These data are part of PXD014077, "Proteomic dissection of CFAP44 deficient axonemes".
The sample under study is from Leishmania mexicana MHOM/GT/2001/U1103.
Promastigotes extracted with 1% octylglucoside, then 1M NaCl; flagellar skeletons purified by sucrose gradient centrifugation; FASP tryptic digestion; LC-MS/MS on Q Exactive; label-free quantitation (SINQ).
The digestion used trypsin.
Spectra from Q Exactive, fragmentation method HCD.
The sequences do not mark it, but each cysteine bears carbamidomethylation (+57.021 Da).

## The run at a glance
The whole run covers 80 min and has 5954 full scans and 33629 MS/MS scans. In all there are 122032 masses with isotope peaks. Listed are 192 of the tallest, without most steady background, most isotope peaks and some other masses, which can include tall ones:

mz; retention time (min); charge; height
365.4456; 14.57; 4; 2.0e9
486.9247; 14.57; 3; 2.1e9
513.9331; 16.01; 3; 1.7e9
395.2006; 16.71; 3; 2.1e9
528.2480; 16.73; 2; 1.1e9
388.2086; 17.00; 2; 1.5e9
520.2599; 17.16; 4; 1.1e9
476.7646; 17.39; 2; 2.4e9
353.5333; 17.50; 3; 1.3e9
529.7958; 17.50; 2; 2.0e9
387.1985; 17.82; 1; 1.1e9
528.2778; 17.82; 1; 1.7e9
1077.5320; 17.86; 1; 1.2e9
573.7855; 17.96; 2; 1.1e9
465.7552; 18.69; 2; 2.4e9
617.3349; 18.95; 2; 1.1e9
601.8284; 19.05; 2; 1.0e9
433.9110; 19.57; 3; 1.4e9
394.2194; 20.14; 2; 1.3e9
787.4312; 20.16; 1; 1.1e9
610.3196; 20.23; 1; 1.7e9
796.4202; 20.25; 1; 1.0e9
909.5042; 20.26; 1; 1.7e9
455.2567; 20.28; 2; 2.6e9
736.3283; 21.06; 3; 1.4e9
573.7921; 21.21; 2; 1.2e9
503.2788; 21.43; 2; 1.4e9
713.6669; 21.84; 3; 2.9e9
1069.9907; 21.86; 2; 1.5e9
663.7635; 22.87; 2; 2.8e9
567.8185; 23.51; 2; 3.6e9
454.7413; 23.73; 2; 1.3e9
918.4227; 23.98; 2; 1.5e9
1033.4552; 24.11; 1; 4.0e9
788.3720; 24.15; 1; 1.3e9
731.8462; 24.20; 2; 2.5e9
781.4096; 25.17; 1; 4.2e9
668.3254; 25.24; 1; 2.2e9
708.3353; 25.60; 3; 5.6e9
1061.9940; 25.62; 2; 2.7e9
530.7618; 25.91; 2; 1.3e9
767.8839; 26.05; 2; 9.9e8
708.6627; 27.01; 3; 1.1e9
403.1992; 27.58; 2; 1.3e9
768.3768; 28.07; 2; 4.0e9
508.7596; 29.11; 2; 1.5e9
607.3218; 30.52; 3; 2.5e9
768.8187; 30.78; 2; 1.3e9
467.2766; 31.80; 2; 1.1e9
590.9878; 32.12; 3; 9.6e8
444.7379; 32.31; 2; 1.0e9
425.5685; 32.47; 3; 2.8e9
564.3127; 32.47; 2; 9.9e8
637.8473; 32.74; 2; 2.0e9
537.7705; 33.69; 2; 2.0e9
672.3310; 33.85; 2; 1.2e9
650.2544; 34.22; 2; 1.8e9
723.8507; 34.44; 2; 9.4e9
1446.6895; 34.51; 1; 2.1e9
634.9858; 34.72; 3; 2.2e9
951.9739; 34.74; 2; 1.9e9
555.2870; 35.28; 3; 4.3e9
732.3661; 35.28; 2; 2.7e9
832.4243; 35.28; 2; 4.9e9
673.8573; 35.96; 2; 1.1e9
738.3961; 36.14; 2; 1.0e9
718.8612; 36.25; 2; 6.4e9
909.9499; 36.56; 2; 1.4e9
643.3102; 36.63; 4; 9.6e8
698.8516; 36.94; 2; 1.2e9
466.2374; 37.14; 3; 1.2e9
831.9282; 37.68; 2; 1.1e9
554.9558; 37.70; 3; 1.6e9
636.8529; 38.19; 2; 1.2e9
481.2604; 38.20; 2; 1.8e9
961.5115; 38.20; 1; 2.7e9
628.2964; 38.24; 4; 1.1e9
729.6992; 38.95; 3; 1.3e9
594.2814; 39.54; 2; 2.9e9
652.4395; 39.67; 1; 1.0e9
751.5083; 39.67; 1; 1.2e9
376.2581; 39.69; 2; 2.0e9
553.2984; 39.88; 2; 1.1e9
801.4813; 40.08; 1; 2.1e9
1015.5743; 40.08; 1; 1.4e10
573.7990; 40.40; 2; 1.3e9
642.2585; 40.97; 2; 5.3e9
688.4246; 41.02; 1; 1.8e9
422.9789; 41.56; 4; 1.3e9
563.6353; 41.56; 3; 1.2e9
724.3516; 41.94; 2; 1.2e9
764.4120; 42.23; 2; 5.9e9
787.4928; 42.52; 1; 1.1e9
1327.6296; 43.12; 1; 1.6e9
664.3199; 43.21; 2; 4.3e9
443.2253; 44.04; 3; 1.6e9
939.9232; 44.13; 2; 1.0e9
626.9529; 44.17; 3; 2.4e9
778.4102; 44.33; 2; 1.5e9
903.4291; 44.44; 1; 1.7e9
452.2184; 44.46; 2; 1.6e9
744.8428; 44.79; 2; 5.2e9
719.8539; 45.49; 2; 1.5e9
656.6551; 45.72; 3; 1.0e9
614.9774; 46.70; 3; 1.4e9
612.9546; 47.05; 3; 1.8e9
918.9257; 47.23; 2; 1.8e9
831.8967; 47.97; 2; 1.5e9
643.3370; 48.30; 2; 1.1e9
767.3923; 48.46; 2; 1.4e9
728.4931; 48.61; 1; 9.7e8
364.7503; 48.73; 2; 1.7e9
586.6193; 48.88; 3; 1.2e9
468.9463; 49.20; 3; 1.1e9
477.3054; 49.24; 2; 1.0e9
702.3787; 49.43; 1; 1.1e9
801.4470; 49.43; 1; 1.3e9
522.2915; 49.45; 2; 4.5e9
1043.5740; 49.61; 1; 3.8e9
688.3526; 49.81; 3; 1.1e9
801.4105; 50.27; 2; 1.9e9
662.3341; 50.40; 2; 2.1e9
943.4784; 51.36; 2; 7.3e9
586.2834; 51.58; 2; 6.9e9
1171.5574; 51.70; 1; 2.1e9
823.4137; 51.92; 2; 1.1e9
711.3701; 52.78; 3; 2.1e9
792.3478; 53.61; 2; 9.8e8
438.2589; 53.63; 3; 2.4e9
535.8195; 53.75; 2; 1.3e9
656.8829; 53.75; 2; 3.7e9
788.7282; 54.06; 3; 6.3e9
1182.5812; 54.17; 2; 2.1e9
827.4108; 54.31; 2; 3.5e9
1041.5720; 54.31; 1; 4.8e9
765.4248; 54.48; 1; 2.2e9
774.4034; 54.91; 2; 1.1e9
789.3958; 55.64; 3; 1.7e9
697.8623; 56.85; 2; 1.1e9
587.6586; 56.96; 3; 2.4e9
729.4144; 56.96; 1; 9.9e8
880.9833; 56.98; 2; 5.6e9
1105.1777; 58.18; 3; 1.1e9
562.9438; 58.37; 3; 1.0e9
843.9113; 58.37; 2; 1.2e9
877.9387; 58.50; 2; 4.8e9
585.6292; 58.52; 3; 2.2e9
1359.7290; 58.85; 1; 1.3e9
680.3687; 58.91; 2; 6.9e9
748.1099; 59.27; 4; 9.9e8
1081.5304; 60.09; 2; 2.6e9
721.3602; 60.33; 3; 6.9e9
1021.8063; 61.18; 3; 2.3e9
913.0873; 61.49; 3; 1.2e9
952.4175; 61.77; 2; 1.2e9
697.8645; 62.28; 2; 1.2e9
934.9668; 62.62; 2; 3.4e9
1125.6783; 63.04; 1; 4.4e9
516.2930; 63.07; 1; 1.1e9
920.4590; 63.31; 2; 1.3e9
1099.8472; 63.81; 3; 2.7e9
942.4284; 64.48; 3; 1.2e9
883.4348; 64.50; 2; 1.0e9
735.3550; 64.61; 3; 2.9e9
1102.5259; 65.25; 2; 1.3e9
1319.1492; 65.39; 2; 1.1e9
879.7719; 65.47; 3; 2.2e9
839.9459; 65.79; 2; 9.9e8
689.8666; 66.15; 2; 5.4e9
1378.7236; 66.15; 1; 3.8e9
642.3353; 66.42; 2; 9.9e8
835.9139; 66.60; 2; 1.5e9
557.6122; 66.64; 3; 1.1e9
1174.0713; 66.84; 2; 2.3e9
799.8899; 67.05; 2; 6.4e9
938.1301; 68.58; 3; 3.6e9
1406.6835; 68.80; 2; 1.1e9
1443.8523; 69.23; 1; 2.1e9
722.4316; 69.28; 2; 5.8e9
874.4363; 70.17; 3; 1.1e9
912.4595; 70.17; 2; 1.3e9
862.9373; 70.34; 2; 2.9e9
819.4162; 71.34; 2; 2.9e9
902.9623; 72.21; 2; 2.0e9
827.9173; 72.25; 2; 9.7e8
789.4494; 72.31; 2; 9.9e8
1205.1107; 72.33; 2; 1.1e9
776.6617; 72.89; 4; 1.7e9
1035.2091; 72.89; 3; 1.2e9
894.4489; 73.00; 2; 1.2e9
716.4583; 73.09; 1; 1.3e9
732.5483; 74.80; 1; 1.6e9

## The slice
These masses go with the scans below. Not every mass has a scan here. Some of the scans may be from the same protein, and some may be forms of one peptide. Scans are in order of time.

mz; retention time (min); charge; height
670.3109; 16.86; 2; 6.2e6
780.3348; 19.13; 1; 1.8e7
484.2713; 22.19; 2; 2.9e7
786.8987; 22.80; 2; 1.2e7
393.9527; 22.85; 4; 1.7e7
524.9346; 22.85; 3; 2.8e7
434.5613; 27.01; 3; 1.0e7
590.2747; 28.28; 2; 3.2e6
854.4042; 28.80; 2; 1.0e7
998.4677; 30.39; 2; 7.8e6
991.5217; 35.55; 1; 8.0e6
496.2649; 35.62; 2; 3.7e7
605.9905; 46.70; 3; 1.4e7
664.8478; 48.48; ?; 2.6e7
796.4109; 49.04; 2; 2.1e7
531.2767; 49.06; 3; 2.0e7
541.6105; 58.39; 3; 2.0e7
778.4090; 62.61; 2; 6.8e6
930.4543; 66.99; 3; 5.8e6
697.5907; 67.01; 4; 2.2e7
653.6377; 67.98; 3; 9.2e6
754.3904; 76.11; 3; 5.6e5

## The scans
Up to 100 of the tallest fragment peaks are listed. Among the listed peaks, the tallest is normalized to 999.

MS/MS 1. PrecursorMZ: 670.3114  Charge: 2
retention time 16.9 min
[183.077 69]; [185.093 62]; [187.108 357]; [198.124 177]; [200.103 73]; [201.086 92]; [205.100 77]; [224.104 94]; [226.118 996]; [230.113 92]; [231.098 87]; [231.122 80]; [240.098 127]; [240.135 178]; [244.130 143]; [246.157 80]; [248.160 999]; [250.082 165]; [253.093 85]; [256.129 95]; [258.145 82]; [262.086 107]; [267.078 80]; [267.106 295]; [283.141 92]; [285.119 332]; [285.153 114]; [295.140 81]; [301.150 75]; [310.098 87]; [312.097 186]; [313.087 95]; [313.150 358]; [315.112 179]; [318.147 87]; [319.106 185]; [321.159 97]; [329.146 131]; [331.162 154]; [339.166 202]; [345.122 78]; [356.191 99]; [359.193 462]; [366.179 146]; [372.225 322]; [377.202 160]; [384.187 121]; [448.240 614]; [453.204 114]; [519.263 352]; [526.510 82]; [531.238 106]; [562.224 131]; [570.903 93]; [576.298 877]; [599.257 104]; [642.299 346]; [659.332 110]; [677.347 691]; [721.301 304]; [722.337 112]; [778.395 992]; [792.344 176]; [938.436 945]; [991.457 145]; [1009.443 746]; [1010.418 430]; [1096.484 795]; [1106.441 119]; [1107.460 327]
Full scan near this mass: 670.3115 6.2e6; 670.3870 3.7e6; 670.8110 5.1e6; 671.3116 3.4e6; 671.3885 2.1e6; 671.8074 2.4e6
Best match: GSVSACTTGAAETK
How sure: 99%
Competing matches: none
Fragment annotation: {"248.160": "y2", "377.202": "y3", "448.240": "y4", "576.298": "y6", "677.347": "y7", "778.395": "y8", "938.436": "y9", "1009.443": "y10", "1096.484": "y11", "244.130": "b3", "331.162": "b4", "562.224": "b6", "359.193": "y3-H2O", "659.332": "y7-H2O", "991.457": "y10-H2O", "226.118": "b3-H2O", "313.150": "b4-H2O", "384.187": "b5-H2O", "183.077": "internal AE-H2O", "187.108": "internal SV", "200.103": "internal GAA", "201.086": "internal AE", "230.113": "internal TGA", "231.098": "internal ET", "240.135": "internal VSA-H2O", "258.145": "internal VSA", "262.086": "internal CT", "301.150": "internal TGAA", "319.106": "internal SAC", "329.146": "internal GAAE"}

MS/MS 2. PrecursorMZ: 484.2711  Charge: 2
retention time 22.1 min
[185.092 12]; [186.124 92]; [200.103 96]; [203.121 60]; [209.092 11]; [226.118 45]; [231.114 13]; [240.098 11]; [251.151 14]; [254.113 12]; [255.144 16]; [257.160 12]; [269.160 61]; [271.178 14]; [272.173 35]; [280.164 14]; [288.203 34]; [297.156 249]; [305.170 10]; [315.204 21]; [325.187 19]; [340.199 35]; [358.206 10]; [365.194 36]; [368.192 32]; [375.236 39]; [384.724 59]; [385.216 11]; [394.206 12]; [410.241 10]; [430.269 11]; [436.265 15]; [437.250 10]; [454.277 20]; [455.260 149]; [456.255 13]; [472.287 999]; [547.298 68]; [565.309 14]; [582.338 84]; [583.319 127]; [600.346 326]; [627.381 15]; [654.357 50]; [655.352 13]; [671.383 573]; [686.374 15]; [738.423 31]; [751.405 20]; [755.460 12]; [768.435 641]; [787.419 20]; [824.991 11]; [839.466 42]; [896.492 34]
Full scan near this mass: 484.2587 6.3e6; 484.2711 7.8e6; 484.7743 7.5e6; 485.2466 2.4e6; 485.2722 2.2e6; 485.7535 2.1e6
Best match: no confident match

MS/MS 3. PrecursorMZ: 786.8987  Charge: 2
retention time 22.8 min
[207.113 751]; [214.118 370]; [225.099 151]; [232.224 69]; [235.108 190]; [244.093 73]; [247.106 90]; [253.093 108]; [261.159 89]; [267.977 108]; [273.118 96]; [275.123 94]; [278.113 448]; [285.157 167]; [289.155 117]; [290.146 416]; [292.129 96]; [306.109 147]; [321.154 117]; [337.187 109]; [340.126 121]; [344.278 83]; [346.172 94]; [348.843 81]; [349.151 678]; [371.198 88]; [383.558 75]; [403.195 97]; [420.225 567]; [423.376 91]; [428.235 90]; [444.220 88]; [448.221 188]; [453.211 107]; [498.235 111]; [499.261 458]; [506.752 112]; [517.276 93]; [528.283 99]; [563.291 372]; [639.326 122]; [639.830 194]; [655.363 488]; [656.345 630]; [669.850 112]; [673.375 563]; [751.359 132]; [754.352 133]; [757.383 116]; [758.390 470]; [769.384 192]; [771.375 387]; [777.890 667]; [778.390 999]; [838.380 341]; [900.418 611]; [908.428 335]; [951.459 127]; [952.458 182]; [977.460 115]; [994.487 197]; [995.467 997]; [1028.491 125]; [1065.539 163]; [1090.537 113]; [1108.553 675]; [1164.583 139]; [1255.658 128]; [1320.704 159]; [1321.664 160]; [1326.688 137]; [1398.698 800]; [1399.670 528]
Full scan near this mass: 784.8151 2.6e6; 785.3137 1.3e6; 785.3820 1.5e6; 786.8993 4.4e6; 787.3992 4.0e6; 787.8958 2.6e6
Best match: AYGGVLSHDQVRDR
How sure: 99%
Competing matches: none
Fragment annotation: {"290.146": "y2", "673.375": "y5", "506.752": "y8²⁺", "563.291": "y9²⁺", "669.850": "y12²⁺", "235.108": "b2", "292.129": "b3", "349.151": "b4", "448.221": "b5", "900.418": "b9", "1028.491": "b10", "1398.698": "b13", "273.118": "y2-NH3", "428.235": "y3-H2O", "528.283": "y4-NH3", "655.363": "y5-H2O", "656.345": "y5-NH3", "771.375": "y6-NH3", "908.428": "y7-NH3", "994.487": "y8-H2O", "995.467": "y8-NH3", "498.235": "y8-NH3²⁺", "1108.553": "y9-NH3", "1321.664": "y12-NH3", "207.113": "a2", "321.154": "a4", "420.225": "a5", "777.890": "p-H2O²⁺", "778.390": "p-NH3²⁺", "214.118": "internal GGV", "225.099": "internal SH", "244.093": "internal DQ", "253.093": "internal HD", "278.113": "internal YGG", "340.126": "internal SHD", "453.211": "internal LSHD", "499.261": "internal DQVR"}

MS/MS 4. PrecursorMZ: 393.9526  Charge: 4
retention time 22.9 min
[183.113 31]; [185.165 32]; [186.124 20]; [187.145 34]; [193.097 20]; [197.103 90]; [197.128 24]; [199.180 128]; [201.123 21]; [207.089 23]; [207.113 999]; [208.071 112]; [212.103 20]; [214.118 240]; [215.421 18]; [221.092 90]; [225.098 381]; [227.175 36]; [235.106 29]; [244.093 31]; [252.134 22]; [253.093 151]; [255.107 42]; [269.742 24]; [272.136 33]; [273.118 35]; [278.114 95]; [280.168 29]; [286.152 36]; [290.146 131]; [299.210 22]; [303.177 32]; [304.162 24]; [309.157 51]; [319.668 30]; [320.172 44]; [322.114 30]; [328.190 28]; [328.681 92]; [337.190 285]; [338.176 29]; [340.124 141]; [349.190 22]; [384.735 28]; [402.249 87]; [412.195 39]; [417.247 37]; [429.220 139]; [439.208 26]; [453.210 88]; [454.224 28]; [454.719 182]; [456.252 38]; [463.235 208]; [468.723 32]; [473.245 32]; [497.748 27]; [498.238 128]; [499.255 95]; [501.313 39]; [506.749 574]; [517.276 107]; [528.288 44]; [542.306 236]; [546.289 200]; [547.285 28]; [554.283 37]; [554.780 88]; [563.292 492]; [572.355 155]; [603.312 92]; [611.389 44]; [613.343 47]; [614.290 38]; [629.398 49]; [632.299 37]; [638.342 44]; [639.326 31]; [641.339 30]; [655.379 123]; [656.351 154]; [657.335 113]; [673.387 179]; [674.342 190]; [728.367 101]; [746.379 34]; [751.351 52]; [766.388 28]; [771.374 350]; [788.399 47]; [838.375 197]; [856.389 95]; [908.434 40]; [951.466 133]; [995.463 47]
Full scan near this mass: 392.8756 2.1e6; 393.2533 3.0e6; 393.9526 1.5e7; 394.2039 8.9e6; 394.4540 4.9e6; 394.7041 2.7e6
Same neutral mass as scan 3, at another charge and at about the same time. The peaks in common include scan 3's b2, y2, y8²⁺ and y9²⁺.
Best match: AYGGVLSHDQVRDR
How sure: 99%
Competing matches: none
Fragment annotation: {"290.146": "y2", "337.190": "y5²⁺", "788.399": "y6", "463.235": "y7²⁺", "309.157": "y7³⁺", "506.749": "y8²⁺", "563.292": "y9²⁺", "641.339": "y11²⁺", "235.106": "b2", "272.136": "y2-H2O", "273.118": "y2-NH3", "429.220": "y3-NH3", "528.288": "y4-NH3", "656.351": "y5-NH3", "328.190": "y5-H2O²⁺", "328.681": "y5-NH3²⁺", "771.374": "y6-NH3", "908.434": "y7-NH3", "454.224": "y7-H2O²⁺", "454.719": "y7-NH3²⁺", "995.463": "y8-NH3", "497.748": "y8-H2O²⁺", "498.238": "y8-NH3²⁺", "554.283": "y9-H2O²⁺", "554.780": "y9-NH3²⁺", "207.113": "a2", "183.113": "internal LS-H2O", "193.097": "internal YG-CO", "197.103": "internal SH-CO", "201.123": "internal LS", "207.089": "internal SH-H2O", "214.118": "internal GGV", "221.092": "internal YG", "225.098": "internal SH", "244.093": "internal DQ", "253.093": "internal HD", "278.114": "internal YGG", "322.114": "internal SHD-H2O", "340.124": "internal SHD", "453.210": "internal LSHD"}

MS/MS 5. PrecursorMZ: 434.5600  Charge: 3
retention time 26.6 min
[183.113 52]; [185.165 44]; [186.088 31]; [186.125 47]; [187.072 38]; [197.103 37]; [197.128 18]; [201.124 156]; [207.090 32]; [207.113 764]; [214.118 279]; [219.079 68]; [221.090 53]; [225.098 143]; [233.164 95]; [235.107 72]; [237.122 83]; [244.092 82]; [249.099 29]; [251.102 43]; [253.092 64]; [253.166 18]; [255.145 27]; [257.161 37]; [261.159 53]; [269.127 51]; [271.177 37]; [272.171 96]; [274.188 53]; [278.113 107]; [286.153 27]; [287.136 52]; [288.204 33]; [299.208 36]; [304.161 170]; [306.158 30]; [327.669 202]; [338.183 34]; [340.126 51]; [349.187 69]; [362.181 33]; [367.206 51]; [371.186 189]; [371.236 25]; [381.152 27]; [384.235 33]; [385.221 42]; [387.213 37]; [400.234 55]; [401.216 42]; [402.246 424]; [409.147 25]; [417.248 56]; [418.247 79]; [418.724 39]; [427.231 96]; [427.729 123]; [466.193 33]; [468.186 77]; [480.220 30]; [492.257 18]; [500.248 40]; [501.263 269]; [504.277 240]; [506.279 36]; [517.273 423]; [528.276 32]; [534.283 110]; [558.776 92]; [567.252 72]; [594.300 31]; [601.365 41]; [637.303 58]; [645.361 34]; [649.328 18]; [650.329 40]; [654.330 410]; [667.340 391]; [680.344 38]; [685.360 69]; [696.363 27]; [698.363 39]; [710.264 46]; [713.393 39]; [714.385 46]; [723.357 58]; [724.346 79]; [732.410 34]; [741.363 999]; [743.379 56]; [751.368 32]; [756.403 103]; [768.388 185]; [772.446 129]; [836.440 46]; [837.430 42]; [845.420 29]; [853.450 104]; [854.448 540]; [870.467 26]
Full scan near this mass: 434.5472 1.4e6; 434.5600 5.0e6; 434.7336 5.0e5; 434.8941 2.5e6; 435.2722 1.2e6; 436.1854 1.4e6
Compared with scan 4, this peptide measures about 271.12 Da lighter. The peaks in common include scan 4's b2. Moved by the same mass, divided by the ion's charge: scan 4's y6 to 517.273 (y4 here), y7²⁺ to 327.669 (y5²⁺ here), y8²⁺ to 371.186 (y6²⁺ here), y9²⁺ to 427.729 (y7²⁺ here).
Best match: AYGGVLSHDQVR
How sure: 99%
Competing matches: none
Fragment annotation: {"274.188": "y2", "402.246": "y3", "517.273": "y4", "654.330": "y5", "327.669": "y5²⁺", "741.363": "y6", "371.186": "y6²⁺", "854.448": "y7", "427.729": "y7²⁺", "534.283": "y10²⁺", "235.107": "b2", "257.161": "y2-NH3", "384.235": "y3-H2O", "385.221": "y3-NH3", "500.248": "y4-NH3", "637.303": "y5-NH3", "723.357": "y6-H2O", "362.181": "y6-H2O²⁺", "836.440": "y7-H2O", "418.724": "y7-H2O²⁺", "207.113": "a2", "183.113": "internal LS-H2O", "197.103": "internal SH-CO", "201.124": "internal LS", "214.118": "internal GGV", "221.090": "internal YG", "225.098": "internal SH", "244.092": "internal DQ", "253.092": "internal HD", "278.113": "internal YGG", "338.183": "internal LSH", "340.126": "internal SHD", "381.152": "internal HDQ", "468.186": "internal SHDQ", "480.220": "internal HDQV"}

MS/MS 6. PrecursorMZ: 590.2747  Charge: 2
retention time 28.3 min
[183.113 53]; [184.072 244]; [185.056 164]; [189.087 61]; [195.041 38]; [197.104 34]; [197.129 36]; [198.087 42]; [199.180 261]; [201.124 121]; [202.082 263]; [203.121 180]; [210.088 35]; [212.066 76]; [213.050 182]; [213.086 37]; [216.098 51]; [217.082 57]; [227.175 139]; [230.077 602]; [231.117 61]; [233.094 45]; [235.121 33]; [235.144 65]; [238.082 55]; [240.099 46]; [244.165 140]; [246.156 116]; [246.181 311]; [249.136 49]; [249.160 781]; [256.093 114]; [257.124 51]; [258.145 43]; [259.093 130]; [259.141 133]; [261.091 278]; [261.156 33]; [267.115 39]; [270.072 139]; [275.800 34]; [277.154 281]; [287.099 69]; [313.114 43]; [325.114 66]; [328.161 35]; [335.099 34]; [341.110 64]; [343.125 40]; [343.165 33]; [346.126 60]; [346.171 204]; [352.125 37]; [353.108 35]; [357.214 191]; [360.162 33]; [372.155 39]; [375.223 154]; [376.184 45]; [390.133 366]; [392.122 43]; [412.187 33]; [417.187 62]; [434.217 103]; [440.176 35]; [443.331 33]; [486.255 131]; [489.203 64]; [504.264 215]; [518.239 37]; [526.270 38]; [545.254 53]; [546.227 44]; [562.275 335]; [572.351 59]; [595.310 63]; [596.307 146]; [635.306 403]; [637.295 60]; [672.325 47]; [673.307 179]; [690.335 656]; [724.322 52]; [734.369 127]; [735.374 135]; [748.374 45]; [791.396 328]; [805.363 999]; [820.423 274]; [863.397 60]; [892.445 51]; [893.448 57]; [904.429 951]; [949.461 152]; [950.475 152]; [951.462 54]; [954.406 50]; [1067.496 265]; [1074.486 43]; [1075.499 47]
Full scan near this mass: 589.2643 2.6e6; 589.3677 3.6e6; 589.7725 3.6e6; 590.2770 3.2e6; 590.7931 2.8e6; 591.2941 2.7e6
Best match: NDGTGVMEEVK as its M+1 isotope
How sure: 99%
Competing matches: none
Fragment annotation: {"246.181": "y2", "375.223": "y3", "504.264": "y4", "635.306": "y5", "734.369": "y6", "791.396": "y7", "892.445": "y8", "949.461": "y9", "230.077": "b2", "287.099": "b3", "357.214": "y3-H2O", "486.255": "y4-H2O", "212.066": "b2-H2O", "213.050": "b2-NH3", "270.072": "b3-NH3", "202.082": "a2", "198.087": "internal GTG-H2O", "216.098": "internal GTG", "258.145": "internal TGV", "390.133": "internal MEE", "489.203": "internal VMEE", "735.374": "y6 M+1", "893.448": "y8 M+1"}

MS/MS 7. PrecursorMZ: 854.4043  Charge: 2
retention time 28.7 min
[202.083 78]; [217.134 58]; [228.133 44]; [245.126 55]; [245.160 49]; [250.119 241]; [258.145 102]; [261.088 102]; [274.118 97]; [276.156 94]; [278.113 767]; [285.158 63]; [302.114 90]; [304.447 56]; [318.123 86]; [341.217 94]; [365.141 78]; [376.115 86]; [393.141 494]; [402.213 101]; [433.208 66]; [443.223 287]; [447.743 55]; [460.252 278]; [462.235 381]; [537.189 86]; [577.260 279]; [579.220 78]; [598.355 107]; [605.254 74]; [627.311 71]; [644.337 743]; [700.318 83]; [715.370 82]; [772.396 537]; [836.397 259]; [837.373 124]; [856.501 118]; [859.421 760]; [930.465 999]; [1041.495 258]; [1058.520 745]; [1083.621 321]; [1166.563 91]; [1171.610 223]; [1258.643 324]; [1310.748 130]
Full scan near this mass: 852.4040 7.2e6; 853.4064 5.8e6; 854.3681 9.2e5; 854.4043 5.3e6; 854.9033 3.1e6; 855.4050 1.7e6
Best match: GDYNSLQASGAPSPSTR
How sure: 99%
Competing matches: none
Fragment annotation: {"460.252": "y4", "644.337": "y6", "715.370": "y7", "772.396": "y8", "859.421": "y9", "930.465": "y10", "1058.520": "y11", "1171.610": "y12", "1258.643": "y13", "537.189": "b5", "443.223": "y4-NH3", "627.311": "y6-NH3", "1041.495": "y11-NH3", "202.083": "internal NS", "250.119": "internal YN-CO", "278.113": "internal YN", "393.141": "internal DYN"}

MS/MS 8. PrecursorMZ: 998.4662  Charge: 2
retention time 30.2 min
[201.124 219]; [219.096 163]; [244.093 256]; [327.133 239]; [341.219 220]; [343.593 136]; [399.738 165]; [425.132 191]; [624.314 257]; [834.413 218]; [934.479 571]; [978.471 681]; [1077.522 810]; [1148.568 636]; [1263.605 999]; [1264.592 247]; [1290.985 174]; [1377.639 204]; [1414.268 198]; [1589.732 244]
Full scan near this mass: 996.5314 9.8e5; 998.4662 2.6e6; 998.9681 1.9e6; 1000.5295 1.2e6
Best match: SGPPERPQEVADNETVAAE
How sure: 90%
Competing matches: none
Fragment annotation: {"219.096": "y2", "624.314": "b6", "978.471": "b9", "1077.522": "b10", "1148.568": "b11", "1263.605": "b12", "1377.639": "b13", "1589.732": "b15-H2O", "201.124": "internal TV", "244.093": "internal NE"}

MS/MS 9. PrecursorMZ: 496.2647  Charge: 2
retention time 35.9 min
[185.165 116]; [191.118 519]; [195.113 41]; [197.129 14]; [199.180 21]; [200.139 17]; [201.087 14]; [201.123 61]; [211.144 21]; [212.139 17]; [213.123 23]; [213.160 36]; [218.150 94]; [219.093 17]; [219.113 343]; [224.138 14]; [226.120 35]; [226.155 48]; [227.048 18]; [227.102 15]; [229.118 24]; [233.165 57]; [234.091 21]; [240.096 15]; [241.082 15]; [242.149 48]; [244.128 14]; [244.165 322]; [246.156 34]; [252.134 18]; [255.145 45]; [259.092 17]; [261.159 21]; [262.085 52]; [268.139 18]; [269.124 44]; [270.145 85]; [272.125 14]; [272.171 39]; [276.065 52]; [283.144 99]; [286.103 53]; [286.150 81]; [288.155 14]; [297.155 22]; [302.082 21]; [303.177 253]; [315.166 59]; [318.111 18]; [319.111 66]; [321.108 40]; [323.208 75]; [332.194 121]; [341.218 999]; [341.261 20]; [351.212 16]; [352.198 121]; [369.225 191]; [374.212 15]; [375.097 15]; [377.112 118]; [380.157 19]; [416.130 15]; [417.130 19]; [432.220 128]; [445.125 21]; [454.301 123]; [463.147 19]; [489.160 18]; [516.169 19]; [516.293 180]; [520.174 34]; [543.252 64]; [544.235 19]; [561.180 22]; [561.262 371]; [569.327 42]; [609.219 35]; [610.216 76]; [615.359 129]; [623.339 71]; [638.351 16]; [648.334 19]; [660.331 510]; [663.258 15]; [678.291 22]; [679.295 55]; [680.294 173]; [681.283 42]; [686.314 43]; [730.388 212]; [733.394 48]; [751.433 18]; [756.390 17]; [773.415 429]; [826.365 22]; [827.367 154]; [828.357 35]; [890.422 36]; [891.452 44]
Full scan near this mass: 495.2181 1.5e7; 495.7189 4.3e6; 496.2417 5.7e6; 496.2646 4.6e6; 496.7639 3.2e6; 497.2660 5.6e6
Best match: AFLVEEQR
How sure: 99%
Competing matches: none
Fragment annotation: {"303.177": "y2", "432.220": "y3", "561.262": "y4", "660.331": "y5", "773.415": "y6", "219.113": "b2", "332.194": "b3", "286.150": "y2-NH3", "543.252": "y4-H2O", "544.235": "y4-NH3", "756.390": "y6-NH3", "191.118": "a2"}

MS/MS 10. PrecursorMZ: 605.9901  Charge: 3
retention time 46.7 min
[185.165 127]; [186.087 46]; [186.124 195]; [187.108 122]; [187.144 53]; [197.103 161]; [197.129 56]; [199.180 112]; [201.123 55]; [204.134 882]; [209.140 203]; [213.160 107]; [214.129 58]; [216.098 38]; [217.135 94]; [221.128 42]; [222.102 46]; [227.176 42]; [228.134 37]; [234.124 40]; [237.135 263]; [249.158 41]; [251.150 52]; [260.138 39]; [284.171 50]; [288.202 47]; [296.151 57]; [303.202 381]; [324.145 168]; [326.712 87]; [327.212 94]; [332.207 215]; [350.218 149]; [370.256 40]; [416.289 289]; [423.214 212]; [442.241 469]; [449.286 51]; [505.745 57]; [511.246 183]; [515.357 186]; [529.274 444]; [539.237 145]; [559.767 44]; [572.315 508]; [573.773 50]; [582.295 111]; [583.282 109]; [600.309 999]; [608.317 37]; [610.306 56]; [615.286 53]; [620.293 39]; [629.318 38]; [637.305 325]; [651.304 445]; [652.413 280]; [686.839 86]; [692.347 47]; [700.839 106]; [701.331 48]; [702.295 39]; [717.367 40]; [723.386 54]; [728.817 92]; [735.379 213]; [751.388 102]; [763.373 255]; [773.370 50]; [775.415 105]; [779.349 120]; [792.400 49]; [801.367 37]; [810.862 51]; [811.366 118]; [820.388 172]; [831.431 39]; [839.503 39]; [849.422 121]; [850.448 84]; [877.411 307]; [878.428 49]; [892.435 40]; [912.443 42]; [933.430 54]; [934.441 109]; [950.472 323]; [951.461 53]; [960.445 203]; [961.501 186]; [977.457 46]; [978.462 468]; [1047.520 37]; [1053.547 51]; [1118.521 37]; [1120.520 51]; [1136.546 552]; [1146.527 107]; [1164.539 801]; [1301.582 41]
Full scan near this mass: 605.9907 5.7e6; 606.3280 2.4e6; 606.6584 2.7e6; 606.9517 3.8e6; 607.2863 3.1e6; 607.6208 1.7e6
Best match: GRLDSAYGGTWHVIVGK
How sure: 99%
Competing matches: none
Fragment annotation: {"204.134": "y2", "303.202": "y3", "416.289": "y4", "515.357": "y5", "652.413": "y6", "326.712": "y6²⁺", "214.129": "b2", "327.212": "b3", "442.241": "b4", "529.274": "b5", "600.309": "b6", "763.373": "b7", "820.388": "b8", "877.411": "b9", "978.462": "b10", "1164.539": "b11", "651.304": "b12²⁺", "700.839": "b13²⁺", "186.124": "y2-H2O", "187.108": "y2-NH3", "197.103": "b2-NH3", "582.295": "b6-H2O", "583.282": "b6-NH3", "960.445": "b10-H2O", "1146.527": "b11-H2O", "573.773": "b11-H2O²⁺", "572.315": "a6", "735.379": "a7", "792.400": "a8", "849.422": "a9", "950.472": "a10", "1136.546": "a11", "185.165": "internal VI-CO", "209.140": "internal HV-CO", "213.160": "internal VI", "216.098": "internal GGT", "237.135": "internal HV", "296.151": "internal WH-CO", "324.145": "internal WH", "350.218": "internal HVI", "423.214": "internal WHV", "449.286": "internal HVIV"}

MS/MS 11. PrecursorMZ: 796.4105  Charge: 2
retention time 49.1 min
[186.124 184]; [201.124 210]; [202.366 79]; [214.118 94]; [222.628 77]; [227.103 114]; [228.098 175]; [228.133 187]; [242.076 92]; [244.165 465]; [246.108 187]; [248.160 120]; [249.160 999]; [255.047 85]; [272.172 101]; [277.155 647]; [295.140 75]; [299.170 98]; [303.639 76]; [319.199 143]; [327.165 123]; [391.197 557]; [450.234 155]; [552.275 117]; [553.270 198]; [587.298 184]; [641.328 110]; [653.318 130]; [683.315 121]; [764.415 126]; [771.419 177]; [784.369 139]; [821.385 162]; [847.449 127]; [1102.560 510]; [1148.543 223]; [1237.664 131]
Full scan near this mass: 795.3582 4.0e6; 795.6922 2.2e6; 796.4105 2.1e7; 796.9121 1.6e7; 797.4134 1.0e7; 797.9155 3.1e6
Best match: YLNVTTEALHMATK
How sure: 99%
Competing matches: none
Fragment annotation: {"248.160": "y2", "319.199": "y3", "450.234": "y4", "587.298": "y5", "771.419": "y7", "1102.560": "y10", "277.155": "b2", "391.197": "b3", "249.160": "a2", "186.124": "internal NV-CO", "201.124": "internal VT", "214.118": "internal NV", "228.133": "internal LN"}

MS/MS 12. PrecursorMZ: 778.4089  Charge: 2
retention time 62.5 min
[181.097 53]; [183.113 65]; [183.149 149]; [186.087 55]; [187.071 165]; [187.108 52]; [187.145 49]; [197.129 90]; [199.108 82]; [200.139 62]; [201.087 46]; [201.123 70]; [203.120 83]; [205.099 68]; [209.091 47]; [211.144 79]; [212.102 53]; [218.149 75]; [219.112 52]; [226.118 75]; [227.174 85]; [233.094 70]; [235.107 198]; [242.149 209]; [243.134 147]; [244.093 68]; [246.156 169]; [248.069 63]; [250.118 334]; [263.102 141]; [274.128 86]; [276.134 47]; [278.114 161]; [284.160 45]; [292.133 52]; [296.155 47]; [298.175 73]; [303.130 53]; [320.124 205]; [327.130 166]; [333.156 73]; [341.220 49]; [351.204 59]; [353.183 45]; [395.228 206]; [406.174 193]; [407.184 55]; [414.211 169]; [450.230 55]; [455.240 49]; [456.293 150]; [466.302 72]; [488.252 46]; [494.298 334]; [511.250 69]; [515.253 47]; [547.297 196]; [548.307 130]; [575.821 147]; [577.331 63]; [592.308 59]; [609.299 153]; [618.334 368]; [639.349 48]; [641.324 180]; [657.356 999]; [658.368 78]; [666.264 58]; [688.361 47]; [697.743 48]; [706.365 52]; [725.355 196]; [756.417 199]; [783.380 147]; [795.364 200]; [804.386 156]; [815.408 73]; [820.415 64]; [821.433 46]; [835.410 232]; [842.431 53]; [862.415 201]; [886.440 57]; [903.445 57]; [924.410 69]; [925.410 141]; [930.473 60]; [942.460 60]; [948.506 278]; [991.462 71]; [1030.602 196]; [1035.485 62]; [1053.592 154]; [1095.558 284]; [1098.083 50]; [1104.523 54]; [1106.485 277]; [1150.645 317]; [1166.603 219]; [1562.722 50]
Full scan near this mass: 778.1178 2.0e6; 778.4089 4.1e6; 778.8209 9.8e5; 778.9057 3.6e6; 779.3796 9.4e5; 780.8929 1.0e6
Best match: no confident match

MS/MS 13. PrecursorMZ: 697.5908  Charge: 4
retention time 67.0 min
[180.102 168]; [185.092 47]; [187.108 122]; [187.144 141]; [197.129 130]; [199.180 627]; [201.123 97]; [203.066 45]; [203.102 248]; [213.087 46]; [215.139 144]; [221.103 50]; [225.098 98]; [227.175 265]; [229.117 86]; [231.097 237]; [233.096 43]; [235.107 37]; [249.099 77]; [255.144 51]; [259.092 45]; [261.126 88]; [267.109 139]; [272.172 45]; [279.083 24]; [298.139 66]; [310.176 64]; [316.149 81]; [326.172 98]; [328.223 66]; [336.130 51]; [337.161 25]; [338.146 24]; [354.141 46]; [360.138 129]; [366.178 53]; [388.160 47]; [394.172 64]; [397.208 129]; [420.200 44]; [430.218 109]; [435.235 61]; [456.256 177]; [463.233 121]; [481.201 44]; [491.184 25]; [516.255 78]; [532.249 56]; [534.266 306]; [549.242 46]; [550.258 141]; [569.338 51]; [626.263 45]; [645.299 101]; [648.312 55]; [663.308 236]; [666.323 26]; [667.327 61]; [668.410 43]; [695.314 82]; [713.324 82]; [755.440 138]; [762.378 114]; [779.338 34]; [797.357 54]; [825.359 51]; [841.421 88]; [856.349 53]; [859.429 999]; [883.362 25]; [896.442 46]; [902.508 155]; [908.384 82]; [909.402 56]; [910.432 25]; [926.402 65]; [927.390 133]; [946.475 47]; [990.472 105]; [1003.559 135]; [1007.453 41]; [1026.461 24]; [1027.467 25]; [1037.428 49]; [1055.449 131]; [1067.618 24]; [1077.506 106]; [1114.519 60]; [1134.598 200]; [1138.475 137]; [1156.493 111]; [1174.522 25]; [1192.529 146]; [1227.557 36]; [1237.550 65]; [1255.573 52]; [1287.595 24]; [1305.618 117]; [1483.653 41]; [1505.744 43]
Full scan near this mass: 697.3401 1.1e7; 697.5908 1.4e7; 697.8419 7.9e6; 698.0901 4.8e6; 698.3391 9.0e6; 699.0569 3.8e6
Best match: ILTEEMVEHAQTVLDSMPVEHSYK as its M+1 isotope
How sure: 98%
Competing matches: none
Fragment annotation: {"310.176": "y2", "397.208": "y3", "534.266": "y4", "663.308": "y5", "762.378": "y6", "859.429": "y7", "430.218": "y7²⁺", "990.472": "y8", "1077.506": "y9", "1192.529": "y10", "1305.618": "y11", "227.175": "b2", "328.223": "b3", "516.255": "y4-H2O", "645.299": "y5-H2O", "841.421": "y7-H2O", "1174.522": "y10-H2O", "1287.595": "y11-H2O", "199.180": "a2", "298.139": "internal LDS-H2O", "316.149": "internal LDS", "326.172": "internal PVE", "336.130": "internal EHS-H2O", "337.161": "internal HAQ", "338.146": "internal EHA", "354.141": "internal EHS", "360.138": "internal TEE", "366.178": "internal VEH", "388.160": "internal HSY", "463.233": "internal PVEH", "491.184": "internal TEEM", "550.258": "internal PVEHS", "713.324": "internal PVEHSY"}

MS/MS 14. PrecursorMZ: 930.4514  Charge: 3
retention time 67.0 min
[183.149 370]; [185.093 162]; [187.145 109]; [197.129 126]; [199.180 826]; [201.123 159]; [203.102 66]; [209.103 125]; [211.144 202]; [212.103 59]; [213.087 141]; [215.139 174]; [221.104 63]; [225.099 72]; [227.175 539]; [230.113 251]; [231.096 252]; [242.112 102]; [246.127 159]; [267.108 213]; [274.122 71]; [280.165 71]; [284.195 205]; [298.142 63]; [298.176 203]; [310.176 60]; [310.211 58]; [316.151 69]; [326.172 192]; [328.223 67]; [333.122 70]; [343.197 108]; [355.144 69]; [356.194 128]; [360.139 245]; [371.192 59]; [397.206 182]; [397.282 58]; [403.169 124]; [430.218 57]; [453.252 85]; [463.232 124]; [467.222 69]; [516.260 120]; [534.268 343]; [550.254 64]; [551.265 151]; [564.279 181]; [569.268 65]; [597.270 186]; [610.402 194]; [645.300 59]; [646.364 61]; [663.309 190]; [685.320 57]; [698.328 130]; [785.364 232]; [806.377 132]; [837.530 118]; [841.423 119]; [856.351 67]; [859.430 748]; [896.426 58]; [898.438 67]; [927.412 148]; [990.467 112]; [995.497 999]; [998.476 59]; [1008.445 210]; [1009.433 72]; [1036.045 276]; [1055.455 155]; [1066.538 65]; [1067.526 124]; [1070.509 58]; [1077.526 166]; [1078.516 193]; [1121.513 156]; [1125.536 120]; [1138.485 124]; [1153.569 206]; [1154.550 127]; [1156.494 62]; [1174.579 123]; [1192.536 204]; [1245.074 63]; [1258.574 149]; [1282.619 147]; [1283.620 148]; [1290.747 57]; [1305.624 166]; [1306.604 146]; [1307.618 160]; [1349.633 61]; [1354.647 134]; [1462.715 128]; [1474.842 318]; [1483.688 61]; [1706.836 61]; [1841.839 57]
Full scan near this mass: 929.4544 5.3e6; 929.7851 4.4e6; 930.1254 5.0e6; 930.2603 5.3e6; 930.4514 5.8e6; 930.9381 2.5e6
Best match: ILTEEMVEHAQTVLDSMPVEHSYK as its M+3 isotope
How sure: 80%
Competing matches: ILTEEMVEHAQ[+0.9840]TVLDSMPVEHSYK as its M+2 isotope (10%)
The 1 Da shift has two readings: isotope or deamidation.
Fragment annotation (best match): {"310.176": "y2", "397.206": "y3", "534.268": "y4", "663.309": "y5", "859.430": "y7", "430.218": "y7²⁺", "990.467": "y8", "1192.536": "y10", "1305.624": "y11", "227.175": "b2", "328.223": "b3", "1153.569": "b10", "516.260": "y4-H2O", "645.300": "y5-H2O", "841.423": "y7-H2O", "310.211": "b3-H2O", "199.180": "a2", "298.142": "internal LDS-H2O", "316.151": "internal LDS", "326.172": "internal PVE", "360.139": "internal TEE", "463.232": "internal PVEH"}

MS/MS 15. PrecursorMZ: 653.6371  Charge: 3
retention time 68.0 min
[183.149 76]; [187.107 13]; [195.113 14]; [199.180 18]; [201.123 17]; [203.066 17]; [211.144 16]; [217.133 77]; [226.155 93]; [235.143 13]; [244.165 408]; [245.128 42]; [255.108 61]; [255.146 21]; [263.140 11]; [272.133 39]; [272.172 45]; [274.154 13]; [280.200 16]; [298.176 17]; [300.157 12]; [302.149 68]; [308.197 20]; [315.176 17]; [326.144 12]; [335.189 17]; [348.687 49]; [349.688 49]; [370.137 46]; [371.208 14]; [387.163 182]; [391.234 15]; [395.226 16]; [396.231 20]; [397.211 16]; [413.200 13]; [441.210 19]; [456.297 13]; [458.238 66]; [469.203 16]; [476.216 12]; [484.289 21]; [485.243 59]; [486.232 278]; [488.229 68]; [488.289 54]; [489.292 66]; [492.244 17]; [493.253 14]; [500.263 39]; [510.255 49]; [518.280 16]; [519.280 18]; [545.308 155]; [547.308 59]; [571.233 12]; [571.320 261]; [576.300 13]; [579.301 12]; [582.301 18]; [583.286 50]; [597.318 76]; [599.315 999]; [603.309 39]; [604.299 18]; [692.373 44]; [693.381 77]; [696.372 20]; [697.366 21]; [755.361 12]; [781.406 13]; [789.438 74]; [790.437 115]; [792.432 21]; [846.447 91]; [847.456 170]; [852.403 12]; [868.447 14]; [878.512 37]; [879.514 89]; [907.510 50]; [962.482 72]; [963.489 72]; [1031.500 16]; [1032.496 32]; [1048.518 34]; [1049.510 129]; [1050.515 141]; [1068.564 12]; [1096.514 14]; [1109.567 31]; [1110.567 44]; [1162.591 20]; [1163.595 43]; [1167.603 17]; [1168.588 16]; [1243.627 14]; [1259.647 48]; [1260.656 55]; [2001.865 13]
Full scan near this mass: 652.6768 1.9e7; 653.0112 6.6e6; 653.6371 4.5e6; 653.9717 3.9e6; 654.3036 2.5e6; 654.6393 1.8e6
Best match: no reliable match

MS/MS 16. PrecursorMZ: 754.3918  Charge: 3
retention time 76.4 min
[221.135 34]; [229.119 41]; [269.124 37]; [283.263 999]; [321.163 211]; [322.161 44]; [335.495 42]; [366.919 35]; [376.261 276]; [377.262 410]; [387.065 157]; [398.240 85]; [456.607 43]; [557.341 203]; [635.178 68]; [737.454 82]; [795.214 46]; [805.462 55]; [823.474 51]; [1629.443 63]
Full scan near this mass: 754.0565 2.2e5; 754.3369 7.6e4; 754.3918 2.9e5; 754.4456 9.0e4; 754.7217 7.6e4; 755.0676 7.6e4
Best match: unidentified

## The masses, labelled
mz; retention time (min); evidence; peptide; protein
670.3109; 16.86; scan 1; GSVSACTTGAAETK; Nodulin-like domain-containing protein (E9B1M3)
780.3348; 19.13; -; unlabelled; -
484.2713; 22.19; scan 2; unlabelled; -
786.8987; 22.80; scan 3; AYGGVLSHDQVRDR; 60S ribosomal protein L34 (E9ARS4)
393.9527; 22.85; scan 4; AYGGVLSHDQVRDR; 60S ribosomal protein L34 (E9ARS4)
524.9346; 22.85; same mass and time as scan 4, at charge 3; AYGGVLSHDQVRDR; 60S ribosomal protein L34 (E9ARS4)
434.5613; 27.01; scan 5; AYGGVLSHDQVR; 60S ribosomal protein L34 (E9ARS4)
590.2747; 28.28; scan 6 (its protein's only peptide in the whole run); NDGTGVMEEVK as its M+1 isotope; Mitochondrial ATP synthase epsilon chain (E9ASI2) (rests on one peptide)
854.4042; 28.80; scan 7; GDYNSLQASGAPSPSTR; Nodulin-like domain-containing protein (E9B1M3)
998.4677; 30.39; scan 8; SGPPERPQEVADNETVAAE; Dynein light chain (E9ASZ3)
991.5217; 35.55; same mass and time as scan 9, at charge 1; AFLVEEQR; 60S ribosomal protein L34 (E9ARS4)
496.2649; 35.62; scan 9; AFLVEEQR; 60S ribosomal protein L34 (E9ARS4)
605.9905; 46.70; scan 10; GRLDSAYGGTWHVIVGK; Dynein light chain (E9ASZ3)
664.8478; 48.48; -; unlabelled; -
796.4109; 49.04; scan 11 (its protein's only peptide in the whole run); YLNVTTEALHMATK; Mitochondrial ATP synthase epsilon chain (E9ASI2) (rests on one peptide)
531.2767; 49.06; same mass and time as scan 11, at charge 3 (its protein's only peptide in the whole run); YLNVTTEALHMATK; Mitochondrial ATP synthase epsilon chain (E9ASI2) (rests on one peptide)
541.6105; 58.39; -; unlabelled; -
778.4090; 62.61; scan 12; unlabelled; -
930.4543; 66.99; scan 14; ILTEEMVEHAQTVLDSMPVEHSYK as its M+3 isotope (uncertain); Dynein light chain (E9ASZ3)
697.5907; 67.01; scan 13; ILTEEMVEHAQTVLDSMPVEHSYK as its M+1 isotope; Dynein light chain (E9ASZ3)
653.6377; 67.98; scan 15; unlabelled; -
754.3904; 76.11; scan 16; unlabelled; -

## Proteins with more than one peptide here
- Scans 1 and 7: 2 peptides of Nodulin-like domain-containing protein (LMXM_30_0720, E9B1M3). These scans cover residues 644-660 and 950-963 of its 971 residues.
- Scans 3, 4, 5 and 9: 3 peptides of 60S ribosomal protein L34 (LMXM_18_1400, E9ARS4). These scans cover residues 78-91 and 95-102 of its 168 residues.
- Scans 6 and 11: 2 peptides of Mitochondrial ATP synthase epsilon chain (LMXM_36_0620, E9ASI2). These scans cover residues 21-34 and 54-64 of its 73 residues.
- Scans 8, 10, 13 and 14: 3 peptides of Dynein light chain (LMXM_36_2160, E9ASZ3). These scans cover residues 36-59, 67-83 and 111-129 of its 129 residues.